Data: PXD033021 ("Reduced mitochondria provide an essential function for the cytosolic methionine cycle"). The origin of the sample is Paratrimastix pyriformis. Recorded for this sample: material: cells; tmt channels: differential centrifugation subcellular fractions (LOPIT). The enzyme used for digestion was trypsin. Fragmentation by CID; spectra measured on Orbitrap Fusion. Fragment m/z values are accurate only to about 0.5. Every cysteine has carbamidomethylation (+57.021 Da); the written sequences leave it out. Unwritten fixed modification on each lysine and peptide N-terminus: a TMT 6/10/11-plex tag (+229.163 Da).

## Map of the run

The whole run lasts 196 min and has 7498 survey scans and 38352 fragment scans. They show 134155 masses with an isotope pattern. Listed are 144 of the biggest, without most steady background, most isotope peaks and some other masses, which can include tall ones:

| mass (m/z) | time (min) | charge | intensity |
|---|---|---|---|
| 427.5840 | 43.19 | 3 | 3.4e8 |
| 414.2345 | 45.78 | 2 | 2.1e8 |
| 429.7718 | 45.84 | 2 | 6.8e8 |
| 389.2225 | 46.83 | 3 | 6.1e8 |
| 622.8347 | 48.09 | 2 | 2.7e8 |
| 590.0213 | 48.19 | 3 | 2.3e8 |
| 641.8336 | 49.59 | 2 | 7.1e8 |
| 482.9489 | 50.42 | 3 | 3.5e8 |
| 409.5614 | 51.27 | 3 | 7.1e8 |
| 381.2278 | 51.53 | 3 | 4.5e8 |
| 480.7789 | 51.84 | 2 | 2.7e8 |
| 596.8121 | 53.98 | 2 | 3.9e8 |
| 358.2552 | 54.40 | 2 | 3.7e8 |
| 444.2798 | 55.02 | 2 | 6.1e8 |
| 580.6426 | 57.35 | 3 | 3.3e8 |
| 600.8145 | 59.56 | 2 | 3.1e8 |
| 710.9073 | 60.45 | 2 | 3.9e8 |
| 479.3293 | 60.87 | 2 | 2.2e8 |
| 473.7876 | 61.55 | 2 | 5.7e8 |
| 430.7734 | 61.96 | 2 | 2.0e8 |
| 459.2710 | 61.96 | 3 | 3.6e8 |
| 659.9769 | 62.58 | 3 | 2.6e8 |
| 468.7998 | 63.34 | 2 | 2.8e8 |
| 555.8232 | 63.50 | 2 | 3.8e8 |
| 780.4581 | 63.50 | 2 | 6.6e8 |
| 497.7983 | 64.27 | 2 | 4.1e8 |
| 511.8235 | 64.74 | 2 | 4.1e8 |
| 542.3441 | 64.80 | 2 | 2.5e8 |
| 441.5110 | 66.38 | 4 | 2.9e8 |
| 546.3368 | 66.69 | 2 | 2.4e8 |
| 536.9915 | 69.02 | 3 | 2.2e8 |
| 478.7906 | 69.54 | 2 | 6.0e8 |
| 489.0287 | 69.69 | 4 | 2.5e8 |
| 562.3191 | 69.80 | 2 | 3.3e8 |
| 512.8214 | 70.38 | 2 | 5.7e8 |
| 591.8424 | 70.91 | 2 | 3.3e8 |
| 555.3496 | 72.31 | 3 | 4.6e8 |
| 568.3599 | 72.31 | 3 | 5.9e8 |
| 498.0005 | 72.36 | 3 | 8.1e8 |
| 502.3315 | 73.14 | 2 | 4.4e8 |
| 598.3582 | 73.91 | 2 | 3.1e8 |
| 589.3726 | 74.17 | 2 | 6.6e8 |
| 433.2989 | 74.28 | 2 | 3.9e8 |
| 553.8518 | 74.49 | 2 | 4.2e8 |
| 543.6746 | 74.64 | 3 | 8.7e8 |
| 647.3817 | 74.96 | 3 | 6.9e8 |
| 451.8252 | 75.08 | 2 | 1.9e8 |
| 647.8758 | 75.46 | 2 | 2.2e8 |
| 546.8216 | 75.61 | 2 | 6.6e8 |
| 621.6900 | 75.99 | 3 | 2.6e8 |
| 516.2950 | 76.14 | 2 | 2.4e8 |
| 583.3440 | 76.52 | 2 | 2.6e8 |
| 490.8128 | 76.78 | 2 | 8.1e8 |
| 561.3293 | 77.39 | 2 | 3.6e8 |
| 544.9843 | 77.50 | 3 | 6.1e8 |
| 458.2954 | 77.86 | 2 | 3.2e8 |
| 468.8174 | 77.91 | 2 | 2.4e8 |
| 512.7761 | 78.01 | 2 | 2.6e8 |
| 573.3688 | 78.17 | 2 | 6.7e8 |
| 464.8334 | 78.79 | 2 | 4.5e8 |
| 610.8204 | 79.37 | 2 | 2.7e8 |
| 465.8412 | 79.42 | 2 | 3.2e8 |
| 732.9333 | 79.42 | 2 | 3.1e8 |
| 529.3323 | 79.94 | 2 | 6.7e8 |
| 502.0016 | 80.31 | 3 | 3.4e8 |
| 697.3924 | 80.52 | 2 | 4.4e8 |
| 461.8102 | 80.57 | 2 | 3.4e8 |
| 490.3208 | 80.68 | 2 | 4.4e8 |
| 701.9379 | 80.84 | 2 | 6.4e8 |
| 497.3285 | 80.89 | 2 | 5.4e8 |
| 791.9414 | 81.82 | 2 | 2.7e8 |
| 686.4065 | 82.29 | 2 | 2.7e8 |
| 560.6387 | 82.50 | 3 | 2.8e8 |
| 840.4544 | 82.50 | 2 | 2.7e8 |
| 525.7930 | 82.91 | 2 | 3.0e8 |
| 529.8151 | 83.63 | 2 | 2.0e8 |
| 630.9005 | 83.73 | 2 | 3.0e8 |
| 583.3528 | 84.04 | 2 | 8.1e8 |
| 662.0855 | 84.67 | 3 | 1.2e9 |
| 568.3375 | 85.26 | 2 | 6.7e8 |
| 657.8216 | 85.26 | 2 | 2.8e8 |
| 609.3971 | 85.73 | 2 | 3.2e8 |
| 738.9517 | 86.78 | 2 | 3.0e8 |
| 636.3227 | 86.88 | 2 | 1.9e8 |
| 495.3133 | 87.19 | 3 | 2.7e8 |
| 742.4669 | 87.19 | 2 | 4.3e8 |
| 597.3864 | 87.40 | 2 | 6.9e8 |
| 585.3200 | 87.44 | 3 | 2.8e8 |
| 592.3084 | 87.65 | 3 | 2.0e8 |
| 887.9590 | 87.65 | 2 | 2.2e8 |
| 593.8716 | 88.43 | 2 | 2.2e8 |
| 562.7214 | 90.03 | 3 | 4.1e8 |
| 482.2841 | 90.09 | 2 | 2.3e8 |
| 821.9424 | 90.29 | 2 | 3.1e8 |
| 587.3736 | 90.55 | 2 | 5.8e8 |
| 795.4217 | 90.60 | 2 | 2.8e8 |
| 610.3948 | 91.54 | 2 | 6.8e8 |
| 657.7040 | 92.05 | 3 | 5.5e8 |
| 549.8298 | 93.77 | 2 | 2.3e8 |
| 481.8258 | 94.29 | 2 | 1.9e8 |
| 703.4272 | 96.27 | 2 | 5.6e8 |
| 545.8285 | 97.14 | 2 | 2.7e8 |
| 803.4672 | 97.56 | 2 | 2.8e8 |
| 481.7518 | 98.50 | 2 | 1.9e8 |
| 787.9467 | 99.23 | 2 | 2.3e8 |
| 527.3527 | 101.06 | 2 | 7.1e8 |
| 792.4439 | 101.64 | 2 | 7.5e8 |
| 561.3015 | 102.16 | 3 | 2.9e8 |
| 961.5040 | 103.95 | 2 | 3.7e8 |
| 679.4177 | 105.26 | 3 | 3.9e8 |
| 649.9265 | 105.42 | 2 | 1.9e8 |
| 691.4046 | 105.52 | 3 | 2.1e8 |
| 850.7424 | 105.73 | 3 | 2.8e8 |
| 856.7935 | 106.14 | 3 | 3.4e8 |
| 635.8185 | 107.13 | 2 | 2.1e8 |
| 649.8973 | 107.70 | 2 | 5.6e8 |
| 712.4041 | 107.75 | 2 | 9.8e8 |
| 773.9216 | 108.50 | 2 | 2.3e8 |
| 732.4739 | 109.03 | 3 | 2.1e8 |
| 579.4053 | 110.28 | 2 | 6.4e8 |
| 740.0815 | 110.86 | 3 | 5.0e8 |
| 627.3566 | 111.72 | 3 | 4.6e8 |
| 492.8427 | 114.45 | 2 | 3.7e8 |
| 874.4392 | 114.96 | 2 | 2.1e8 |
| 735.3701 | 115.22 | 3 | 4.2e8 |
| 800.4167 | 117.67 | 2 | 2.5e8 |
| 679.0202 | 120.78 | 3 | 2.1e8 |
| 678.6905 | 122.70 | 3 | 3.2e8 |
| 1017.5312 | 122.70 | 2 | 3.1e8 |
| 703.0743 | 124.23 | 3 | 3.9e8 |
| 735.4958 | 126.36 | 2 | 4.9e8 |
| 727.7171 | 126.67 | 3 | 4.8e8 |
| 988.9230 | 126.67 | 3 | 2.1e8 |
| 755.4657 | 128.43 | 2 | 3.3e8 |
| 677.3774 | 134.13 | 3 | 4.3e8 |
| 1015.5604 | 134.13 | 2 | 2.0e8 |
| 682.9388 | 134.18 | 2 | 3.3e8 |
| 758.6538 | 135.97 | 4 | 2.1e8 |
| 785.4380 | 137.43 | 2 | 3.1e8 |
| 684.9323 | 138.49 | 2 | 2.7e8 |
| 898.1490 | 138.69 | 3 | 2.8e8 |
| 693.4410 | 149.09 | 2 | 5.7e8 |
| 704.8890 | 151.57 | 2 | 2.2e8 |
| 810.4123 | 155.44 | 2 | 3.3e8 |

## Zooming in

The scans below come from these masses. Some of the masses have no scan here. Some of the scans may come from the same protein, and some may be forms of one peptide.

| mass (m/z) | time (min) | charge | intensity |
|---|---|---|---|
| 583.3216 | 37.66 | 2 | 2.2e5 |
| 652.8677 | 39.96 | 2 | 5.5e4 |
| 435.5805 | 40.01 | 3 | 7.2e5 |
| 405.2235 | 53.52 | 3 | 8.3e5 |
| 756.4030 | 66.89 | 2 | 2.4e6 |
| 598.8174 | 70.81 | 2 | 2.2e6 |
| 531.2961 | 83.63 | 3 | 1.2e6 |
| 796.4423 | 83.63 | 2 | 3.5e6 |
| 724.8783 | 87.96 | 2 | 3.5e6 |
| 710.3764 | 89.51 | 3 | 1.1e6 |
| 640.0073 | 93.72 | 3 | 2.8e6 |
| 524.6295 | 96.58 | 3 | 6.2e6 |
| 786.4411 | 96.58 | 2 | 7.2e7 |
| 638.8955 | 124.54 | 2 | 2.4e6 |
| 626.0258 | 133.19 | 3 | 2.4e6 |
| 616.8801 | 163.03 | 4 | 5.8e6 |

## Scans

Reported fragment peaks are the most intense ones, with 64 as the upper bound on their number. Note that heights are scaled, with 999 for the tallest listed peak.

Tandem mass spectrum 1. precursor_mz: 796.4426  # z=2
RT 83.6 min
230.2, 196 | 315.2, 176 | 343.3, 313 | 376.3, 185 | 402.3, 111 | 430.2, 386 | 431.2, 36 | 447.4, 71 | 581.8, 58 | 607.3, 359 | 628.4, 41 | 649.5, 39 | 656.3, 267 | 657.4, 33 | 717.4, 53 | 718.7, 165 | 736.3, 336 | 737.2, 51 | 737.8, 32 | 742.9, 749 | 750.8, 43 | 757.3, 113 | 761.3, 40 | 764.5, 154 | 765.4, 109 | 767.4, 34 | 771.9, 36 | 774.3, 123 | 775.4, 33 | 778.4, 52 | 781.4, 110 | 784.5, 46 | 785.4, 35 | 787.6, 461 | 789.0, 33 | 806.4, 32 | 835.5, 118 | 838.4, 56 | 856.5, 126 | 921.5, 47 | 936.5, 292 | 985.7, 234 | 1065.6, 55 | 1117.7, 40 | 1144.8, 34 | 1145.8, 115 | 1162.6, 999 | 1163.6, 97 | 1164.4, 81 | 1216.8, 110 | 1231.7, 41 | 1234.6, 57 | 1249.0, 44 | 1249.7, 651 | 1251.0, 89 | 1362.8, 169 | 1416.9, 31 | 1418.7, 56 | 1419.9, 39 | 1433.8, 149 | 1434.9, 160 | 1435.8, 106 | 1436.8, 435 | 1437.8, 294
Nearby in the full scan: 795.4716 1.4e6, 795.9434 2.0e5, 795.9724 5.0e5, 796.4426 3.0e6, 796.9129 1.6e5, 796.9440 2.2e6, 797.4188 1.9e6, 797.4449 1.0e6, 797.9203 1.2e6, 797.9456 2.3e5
Candidate: LSPETVECAK
How sure: confident
Next best: none in contention
Marked peaks: 315.2 is a1, 343.3 is b1, 376.3 is y1, 402.3 is a2, 430.2 is b2, 431.2 is b2+i, 447.4 is y2, 581.8 is y8²⁺, 607.3 is y3, 628.4 is a4, 656.3 is b4, 657.4 is b4+i, 736.3 is y4, 737.2 is y4+i, 757.3 is b5, 787.6 is precursor-H2O²⁺, 835.5 is y5, 838.4 is b6-H2O, 856.5 is b6, 936.5 is y6, 985.7 is b7, 1065.6 is y7, 1117.7 is a8, 1162.6 is y8, 1163.6 is y8+i, 1216.8 is b9, 1231.7 is y9-H2O, 1249.7 is y9

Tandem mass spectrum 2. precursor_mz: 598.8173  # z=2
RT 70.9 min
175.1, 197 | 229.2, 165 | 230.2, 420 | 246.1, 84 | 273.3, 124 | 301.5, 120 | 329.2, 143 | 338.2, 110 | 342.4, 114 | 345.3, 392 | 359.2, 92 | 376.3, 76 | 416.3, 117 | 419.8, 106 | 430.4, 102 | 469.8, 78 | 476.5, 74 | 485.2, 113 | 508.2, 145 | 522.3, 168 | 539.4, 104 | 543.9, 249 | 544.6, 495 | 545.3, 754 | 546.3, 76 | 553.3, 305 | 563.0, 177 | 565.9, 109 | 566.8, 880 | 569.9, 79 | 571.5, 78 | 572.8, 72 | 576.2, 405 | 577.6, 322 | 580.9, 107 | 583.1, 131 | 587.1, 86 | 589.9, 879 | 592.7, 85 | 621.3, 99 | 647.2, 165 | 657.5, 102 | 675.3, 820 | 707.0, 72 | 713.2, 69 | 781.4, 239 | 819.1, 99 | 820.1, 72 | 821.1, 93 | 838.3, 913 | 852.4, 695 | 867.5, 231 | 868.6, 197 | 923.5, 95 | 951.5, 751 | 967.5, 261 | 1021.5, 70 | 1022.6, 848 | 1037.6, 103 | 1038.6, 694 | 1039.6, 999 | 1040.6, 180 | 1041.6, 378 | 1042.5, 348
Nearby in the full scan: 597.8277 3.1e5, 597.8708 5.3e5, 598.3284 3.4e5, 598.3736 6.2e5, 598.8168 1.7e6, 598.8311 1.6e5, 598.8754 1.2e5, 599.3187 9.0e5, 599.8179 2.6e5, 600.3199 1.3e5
Candidate: DACVYLAR
How sure: confident
Next best: none in contention
Marked peaks: 175.1 is y1, 229.2 is y2-NH3, 246.1 is y2, 345.3 is b1, 359.2 is y3, 416.3 is b2, 522.3 is y4, 576.2 is b3, 589.9 is precursor-H2O²⁺, 621.3 is y5, 675.3 is b4, 781.4 is y6, 838.3 is b5, 852.4 is y7, 923.5 is a6, 951.5 is b6, 1022.6 is b7

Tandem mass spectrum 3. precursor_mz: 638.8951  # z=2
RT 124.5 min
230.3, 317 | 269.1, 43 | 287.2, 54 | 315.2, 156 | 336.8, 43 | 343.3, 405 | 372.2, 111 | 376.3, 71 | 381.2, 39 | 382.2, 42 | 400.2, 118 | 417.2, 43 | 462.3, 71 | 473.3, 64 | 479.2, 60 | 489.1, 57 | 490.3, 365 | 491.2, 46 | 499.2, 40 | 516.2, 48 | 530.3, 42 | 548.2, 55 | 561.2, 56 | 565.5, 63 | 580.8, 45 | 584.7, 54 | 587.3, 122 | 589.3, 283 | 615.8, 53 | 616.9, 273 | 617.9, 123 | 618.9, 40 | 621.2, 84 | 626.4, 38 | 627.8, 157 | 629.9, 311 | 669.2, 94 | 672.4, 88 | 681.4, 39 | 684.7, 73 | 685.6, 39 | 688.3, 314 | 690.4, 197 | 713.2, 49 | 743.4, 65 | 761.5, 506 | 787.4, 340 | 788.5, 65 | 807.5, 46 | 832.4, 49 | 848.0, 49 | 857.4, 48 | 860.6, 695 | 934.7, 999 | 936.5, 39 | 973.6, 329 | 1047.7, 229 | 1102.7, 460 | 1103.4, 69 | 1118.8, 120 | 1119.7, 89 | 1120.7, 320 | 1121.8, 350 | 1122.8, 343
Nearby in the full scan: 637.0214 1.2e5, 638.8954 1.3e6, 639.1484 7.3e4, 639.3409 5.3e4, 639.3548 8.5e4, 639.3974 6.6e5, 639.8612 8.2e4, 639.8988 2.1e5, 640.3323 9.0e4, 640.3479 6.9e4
Candidate: LFVTAVLER
How sure: confident
Next best: none in contention
Marked peaks: 287.2 is y2-NH3, 315.2 is a1, 343.3 is b1, 400.2 is y3-NH3, 417.2 is y3, 462.3 is a2, 490.3 is b2, 491.2 is b2+i, 499.2 is y4-NH3, 516.2 is y4, 587.3 is y5, 589.3 is b3, 629.9 is precursor-H2O²⁺, 672.4 is b4-H2O, 688.3 is y6, 690.4 is b4, 743.4 is b5-H2O, 761.5 is b5, 787.4 is y7, 788.5 is y7+i, 860.6 is b6, 934.7 is y8, 973.6 is b7, 1102.7 is b8

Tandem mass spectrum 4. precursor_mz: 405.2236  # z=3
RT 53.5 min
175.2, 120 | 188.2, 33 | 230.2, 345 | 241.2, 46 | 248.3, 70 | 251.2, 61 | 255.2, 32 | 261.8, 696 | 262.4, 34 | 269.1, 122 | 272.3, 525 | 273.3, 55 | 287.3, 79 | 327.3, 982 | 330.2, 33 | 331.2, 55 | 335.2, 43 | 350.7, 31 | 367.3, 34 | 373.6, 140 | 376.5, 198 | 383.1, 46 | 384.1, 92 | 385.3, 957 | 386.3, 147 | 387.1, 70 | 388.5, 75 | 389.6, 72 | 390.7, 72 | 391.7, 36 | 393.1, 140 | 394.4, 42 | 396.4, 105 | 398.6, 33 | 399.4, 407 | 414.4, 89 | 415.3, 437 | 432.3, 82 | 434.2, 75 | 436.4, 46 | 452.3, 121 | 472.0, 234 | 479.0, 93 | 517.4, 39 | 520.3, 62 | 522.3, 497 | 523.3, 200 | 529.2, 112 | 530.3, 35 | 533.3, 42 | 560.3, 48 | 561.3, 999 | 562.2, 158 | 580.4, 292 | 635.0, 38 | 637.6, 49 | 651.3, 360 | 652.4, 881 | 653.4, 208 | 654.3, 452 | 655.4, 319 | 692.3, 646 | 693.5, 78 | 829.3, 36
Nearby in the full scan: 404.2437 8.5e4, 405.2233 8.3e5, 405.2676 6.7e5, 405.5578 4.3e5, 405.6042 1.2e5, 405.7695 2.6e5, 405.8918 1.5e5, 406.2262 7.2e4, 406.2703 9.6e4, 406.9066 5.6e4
Candidate: TTEMHLPR
How sure: confident
Next best: none in contention
Marked peaks: 175.2 is y1, 261.8 is y4²⁺, 272.3 is y2, 327.3 is y5²⁺, 331.2 is b1, 367.3 is y3-H2O, 385.3 is y3, 386.3 is y3+i, 399.4 is precursor-H2O³⁺, 415.3 is b5²⁺, 432.3 is b2, 472.0 is b6²⁺, 520.3 is b7²⁺, 522.3 is y4, 523.3 is y4+i, 533.3 is a3, 561.3 is b3, 562.2 is b3+i, 692.3 is b4, 693.5 is b4+i

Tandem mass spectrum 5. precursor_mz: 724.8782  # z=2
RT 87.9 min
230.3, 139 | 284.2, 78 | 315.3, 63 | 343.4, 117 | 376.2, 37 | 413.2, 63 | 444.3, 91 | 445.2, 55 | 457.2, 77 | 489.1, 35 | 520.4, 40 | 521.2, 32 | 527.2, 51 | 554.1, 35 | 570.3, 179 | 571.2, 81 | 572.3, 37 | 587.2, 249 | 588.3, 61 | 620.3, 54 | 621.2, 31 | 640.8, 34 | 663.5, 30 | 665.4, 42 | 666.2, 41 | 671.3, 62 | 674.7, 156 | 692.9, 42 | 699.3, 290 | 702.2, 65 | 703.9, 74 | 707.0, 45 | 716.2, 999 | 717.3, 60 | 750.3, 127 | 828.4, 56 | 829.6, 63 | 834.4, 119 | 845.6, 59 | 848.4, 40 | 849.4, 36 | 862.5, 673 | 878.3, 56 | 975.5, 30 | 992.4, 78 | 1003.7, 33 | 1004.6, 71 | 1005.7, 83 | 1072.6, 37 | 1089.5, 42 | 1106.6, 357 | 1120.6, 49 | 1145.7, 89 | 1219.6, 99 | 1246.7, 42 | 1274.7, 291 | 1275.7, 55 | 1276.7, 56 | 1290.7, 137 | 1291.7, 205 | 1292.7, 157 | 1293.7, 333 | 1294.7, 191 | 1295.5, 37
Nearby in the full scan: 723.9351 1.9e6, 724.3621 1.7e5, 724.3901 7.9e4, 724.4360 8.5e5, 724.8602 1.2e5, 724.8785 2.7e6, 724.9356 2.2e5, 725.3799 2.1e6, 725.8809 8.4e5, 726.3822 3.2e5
Candidate: LNNQYPWER
How sure: confident
Next best: none in contention
Marked peaks: 315.3 is a1, 343.4 is b1, 457.2 is b2, 570.3 is y4-NH3, 587.2 is y4, 588.3 is y4+i, 699.3 is b4, 716.2 is precursor-H2O²⁺, 750.3 is y5, 834.4 is a5, 862.5 is b5, 878.3 is y6, 975.5 is y7-NH3, 992.4 is y7, 1089.5 is y8-NH3, 1106.6 is y8, 1145.7 is b7, 1274.7 is b8, 1275.7 is b8+i

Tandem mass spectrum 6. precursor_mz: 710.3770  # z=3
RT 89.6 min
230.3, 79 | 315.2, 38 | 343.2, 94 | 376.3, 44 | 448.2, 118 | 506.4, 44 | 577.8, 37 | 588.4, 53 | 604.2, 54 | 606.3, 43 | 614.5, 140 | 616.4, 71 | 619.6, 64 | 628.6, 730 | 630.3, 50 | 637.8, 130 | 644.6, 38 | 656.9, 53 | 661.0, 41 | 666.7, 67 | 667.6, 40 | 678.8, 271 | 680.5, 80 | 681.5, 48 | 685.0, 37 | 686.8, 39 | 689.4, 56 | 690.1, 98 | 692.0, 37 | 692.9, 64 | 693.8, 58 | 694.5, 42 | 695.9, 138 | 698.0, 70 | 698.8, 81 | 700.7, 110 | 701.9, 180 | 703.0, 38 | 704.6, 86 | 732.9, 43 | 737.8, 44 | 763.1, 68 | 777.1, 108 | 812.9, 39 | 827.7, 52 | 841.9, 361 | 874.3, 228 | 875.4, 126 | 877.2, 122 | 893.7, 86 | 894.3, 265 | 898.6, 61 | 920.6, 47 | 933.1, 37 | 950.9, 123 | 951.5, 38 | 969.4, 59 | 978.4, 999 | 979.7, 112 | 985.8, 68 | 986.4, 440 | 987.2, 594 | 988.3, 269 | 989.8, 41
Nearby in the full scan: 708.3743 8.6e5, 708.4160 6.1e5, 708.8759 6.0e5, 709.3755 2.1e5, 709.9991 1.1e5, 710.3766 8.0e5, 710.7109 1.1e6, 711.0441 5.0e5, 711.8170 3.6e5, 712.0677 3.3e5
Candidate: LYCMTKPSIEASDR
How sure: confident
Next best: none in contention
Marked peaks: 315.2 is a1, 343.2 is b1, 448.2 is y4, 506.4 is b2, 616.4 is y9²⁺, 628.6 is b6²⁺, 690.1 is y6, 704.6 is precursor-H2O³⁺, 777.1 is b9²⁺ or y7, 841.9 is b10²⁺, 874.3 is y8, 875.4 is y8+i, 877.2 is b11²⁺, 894.3 is y13²⁺, 920.6 is b12²⁺, 978.4 is b13²⁺

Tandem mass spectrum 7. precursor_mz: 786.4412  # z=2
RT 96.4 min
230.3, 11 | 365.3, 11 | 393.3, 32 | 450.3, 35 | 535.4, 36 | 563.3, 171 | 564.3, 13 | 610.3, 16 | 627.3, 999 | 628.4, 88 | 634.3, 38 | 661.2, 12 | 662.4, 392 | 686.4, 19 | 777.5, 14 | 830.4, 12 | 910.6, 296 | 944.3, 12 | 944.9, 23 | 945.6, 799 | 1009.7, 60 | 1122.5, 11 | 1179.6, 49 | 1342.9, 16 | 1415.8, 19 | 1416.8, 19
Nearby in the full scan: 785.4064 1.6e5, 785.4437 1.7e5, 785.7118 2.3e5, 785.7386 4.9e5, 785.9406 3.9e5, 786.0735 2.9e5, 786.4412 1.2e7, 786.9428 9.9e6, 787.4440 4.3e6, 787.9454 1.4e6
Candidate: YGLVPADPVQAGR
How sure: confident
Next best: none in contention
Marked peaks: 365.3 is a1, 393.3 is b1, 450.3 is b2, 535.4 is a3, 563.3 is b3, 564.3 is b3+i, 627.3 is y6, 628.4 is y6+i, 634.3 is a4, 662.4 is b4, 830.4 is b6, 910.6 is y9, 945.6 is b7, 1009.7 is y10, 1179.6 is y12

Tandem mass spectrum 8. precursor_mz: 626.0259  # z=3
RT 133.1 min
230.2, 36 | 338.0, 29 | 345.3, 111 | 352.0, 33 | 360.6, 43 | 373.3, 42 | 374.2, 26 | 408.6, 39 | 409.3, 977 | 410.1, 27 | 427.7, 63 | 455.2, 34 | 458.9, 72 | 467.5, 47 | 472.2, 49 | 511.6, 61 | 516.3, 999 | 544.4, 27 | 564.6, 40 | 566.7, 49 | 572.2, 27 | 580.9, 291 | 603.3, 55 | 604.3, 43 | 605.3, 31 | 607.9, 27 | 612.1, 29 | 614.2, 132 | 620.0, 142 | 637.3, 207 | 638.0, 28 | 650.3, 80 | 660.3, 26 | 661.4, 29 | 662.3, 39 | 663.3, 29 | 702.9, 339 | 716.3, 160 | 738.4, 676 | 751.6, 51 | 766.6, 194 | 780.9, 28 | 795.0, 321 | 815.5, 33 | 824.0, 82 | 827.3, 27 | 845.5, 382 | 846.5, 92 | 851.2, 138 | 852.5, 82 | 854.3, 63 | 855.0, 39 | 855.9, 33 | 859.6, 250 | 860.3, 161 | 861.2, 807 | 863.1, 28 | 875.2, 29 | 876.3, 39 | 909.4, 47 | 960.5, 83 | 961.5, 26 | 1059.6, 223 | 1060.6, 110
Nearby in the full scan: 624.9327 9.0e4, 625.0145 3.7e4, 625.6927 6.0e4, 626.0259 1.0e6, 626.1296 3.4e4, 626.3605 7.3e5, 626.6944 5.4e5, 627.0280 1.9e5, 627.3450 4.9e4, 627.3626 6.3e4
Candidate: DKDVDELMALLR
How sure: confident
Next best: none in contention
Marked peaks: 345.3 is b1, 409.3 is b3²⁺, 458.9 is b4²⁺, 516.3 is b5²⁺, 580.9 is b6²⁺, 603.3 is y5, 620.0 is precursor-H2O³⁺, 637.3 is b7²⁺, 702.9 is b8²⁺, 716.3 is y6, 738.4 is b9²⁺, 766.6 is y11²⁺, 795.0 is b10²⁺, 845.5 is y7, 846.5 is y7+i, 960.5 is y8, 961.5 is y8+i, 1059.6 is y9, 1060.6 is y9+i

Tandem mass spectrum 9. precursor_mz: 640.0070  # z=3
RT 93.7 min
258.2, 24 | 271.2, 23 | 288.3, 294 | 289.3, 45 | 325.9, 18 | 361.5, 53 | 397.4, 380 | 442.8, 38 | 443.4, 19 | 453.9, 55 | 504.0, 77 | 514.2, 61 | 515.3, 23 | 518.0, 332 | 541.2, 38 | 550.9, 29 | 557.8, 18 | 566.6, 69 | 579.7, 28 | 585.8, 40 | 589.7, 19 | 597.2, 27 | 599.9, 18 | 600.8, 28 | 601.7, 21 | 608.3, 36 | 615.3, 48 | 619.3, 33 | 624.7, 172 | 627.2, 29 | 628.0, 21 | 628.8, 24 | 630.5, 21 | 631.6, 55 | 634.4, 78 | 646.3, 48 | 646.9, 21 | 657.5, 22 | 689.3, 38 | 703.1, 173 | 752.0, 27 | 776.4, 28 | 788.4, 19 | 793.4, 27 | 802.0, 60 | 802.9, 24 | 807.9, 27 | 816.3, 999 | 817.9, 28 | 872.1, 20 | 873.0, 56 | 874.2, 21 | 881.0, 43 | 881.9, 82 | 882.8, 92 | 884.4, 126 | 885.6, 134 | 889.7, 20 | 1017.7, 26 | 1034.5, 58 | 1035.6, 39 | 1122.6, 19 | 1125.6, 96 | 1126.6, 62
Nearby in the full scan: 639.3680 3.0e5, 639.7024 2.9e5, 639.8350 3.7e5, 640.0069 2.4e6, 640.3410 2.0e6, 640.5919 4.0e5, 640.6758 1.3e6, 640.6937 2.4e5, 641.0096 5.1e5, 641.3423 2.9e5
Candidate: YREDLQPCLPELR
How sure: confident
Next best: none in contention
Marked peaks: 271.2 is y2-NH3, 288.3 is y2, 397.4 is b4²⁺, 442.8 is y7²⁺, 514.2 is y4, 515.3 is y4+i, 518.0 is b6²⁺, 627.2 is y5, 646.3 is b8²⁺, 703.1 is b9²⁺, 776.4 is b4-NH3, 793.4 is b4, 816.3 is b11²⁺, 884.4 is y7, 1034.5 is b6, 1035.6 is b6+i, 1125.6 is y9, 1126.6 is y9+i

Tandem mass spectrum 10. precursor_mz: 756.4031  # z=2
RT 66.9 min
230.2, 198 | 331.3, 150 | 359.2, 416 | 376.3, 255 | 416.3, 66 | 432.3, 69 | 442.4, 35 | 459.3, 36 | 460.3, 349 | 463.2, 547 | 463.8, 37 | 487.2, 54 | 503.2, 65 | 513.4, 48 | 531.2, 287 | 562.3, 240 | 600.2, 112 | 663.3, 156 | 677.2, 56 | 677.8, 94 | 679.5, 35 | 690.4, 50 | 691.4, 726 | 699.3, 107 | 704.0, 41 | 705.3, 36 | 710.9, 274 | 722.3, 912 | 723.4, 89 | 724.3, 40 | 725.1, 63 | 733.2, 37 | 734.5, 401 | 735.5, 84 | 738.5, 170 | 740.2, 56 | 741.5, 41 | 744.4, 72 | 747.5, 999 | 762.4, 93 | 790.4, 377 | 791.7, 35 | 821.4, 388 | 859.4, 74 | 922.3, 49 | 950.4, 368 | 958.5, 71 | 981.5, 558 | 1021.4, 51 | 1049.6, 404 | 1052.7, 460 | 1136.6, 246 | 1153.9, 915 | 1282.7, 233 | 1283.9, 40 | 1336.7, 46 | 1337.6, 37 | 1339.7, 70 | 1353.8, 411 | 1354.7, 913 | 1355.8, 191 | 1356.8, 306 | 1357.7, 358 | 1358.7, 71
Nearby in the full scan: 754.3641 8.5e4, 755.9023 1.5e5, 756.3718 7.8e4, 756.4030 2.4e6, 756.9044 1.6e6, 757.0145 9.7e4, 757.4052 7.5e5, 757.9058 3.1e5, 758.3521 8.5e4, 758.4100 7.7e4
Candidate: ETACVCVSK
How sure: confident
Next best: none in contention
Marked peaks: 331.3 is a1, 359.2 is b1, 376.3 is y1, 432.3 is a2, 442.4 is b2-H2O, 460.3 is b2, 463.2 is y2, 503.2 is a3, 513.4 is b3-H2O, 531.2 is b3, 562.3 is y3, 663.3 is a4, 691.4 is b4, 722.3 is y4, 723.4 is y4+i, 747.5 is precursor-H2O²⁺, 762.4 is a5, 790.4 is b5, 821.4 is y5, 950.4 is b6, 981.5 is y6, 1049.6 is b7, 1052.7 is y7, 1136.6 is b8, 1153.9 is y8

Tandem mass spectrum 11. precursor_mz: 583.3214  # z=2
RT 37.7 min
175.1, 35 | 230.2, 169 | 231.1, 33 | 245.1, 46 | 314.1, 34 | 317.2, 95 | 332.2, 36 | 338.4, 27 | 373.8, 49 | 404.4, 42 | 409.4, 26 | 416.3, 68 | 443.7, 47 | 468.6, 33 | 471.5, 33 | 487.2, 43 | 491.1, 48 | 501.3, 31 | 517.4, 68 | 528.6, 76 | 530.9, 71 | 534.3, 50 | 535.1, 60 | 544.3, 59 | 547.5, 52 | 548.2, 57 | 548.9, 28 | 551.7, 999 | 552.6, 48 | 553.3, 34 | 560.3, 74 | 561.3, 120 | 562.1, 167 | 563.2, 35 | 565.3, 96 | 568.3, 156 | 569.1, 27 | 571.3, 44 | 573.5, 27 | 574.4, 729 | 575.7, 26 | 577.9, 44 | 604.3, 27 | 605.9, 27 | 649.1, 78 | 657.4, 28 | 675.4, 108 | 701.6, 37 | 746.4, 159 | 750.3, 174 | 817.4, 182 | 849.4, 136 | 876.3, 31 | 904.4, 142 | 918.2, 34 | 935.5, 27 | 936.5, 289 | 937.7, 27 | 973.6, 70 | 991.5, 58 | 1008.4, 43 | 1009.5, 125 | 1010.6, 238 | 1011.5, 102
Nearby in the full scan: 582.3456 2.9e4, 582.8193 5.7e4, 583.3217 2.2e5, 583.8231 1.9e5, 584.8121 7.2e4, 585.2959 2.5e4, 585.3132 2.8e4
Candidate: SVTSAAASSR
How sure: confident
Next best: none in contention
Marked peaks: 175.1 is y1, 245.1 is y2-NH3, 317.2 is b1, 416.3 is b2, 491.1 is y5, 517.4 is b3, 544.3 is y6-H2O, 562.1 is y6, 563.2 is y6+i, 574.4 is precursor-H2O²⁺, 604.3 is b4, 657.4 is b5-H2O, 675.4 is b5, 746.4 is b6, 750.3 is y8, 817.4 is b7, 849.4 is y9, 904.4 is b8, 991.5 is b9

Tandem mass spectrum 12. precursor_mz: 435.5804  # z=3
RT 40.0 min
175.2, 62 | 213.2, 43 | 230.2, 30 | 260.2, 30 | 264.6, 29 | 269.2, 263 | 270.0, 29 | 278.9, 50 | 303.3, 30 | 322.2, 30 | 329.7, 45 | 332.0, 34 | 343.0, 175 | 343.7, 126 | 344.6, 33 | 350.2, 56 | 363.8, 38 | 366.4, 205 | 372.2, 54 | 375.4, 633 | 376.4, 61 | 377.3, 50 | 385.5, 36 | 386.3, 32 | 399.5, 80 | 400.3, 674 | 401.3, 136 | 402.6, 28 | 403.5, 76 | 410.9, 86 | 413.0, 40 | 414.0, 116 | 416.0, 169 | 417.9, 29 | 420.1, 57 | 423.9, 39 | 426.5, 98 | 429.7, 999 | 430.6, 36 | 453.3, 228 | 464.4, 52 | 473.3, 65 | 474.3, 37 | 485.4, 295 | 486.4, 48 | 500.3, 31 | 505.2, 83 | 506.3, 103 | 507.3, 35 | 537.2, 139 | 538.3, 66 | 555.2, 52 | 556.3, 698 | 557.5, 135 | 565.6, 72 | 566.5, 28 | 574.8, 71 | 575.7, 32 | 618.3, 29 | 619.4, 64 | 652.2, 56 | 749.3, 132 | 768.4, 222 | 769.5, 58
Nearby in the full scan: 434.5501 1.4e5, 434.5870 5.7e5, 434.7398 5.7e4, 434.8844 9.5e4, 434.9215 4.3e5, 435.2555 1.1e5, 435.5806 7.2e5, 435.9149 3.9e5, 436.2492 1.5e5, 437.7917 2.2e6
Candidate: AALAPDHPQR
How sure: confident
Next best: none in contention
Marked peaks: 175.2 is y1, 269.2 is y4²⁺, 366.4 is y6-H2O²⁺, 372.2 is b2, 375.4 is y6²⁺, 400.3 is y3, 401.3 is y3+i, 410.9 is y7²⁺, 429.7 is precursor-H2O³⁺, 453.3 is b7²⁺, 485.4 is b3, 486.4 is b3+i, 537.2 is y4, 556.3 is b4, 557.5 is b4+i, 652.2 is y5, 749.3 is y6, 768.4 is b6, 769.5 is b6+i

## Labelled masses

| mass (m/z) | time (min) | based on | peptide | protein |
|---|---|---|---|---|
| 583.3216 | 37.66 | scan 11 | SVTSAAASSR | GMP-PDE (A0ABQ8UT55) |
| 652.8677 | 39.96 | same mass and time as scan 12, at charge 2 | AALAPDHPQR | Nuclear cap-binding protein subunit 1 (A0ABQ8U6I2) |
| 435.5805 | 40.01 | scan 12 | AALAPDHPQR | Nuclear cap-binding protein subunit 1 (A0ABQ8U6I2) |
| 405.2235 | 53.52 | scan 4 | TTEMHLPR | GMP-PDE (A0ABQ8UT55) |
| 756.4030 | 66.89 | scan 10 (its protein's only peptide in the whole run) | ETACVCVSK | Snare protein YKT6 (A0ABQ8UMY1) (rests on one peptide) |
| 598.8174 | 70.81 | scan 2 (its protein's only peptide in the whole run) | DACVYLAR | Ubiquitinyl hydrolase 1 (A0ABQ8U5S1) (rests on one peptide) |
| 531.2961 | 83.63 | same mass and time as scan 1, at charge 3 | LSPETVECAK | WASH complex subunit 4 (A0ABQ8UUT7) |
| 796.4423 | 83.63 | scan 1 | LSPETVECAK | WASH complex subunit 4 (A0ABQ8UUT7) |
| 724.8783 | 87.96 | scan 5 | LNNQYPWER | WASH complex subunit 4 (A0ABQ8UUT7) |
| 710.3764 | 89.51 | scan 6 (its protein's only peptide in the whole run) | LYCMTKPSIEASDR | C-CAP/cofactor C-like domain-containing protein (A0ABQ8UW38) (rests on one peptide) |
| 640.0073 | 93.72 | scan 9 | YREDLQPCLPELR | Nuclear cap-binding protein subunit 1 (A0ABQ8U6I2) |
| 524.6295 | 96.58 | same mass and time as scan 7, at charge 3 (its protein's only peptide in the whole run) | YGLVPADPVQAGR | Glutathione S-transferase (A0ABQ8UN82) (rests on one peptide) |
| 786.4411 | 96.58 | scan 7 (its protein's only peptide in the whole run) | YGLVPADPVQAGR | Glutathione S-transferase (A0ABQ8UN82) (rests on one peptide) |
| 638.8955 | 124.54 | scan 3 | LFVTAVLER | Nuclear cap-binding protein subunit 1 (A0ABQ8U6I2) |
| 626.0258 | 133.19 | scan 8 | DKDVDELMALLR | WASH complex subunit 4 (A0ABQ8UUT7) |
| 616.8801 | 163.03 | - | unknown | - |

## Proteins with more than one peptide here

- Scans 1, 5 and 8: 3 peptides of WASH complex subunit 4 (PAPYR_618, A0ABQ8UUT7). These scans cover residues 586-597, 888-896 and 970-979 of its 1177 residues.
- Scans 3, 9 and 12: 3 peptides of Nuclear cap-binding protein subunit 1 (PAPYR_10227, A0ABQ8U6I2). These scans cover residues 438-456 and 726-738 of its 766 residues.
- Scans 4 and 11: 2 peptides of GMP-PDE (PAPYR_1839, A0ABQ8UT55). These scans cover residues 40-49 and 95-102 of its 201 residues.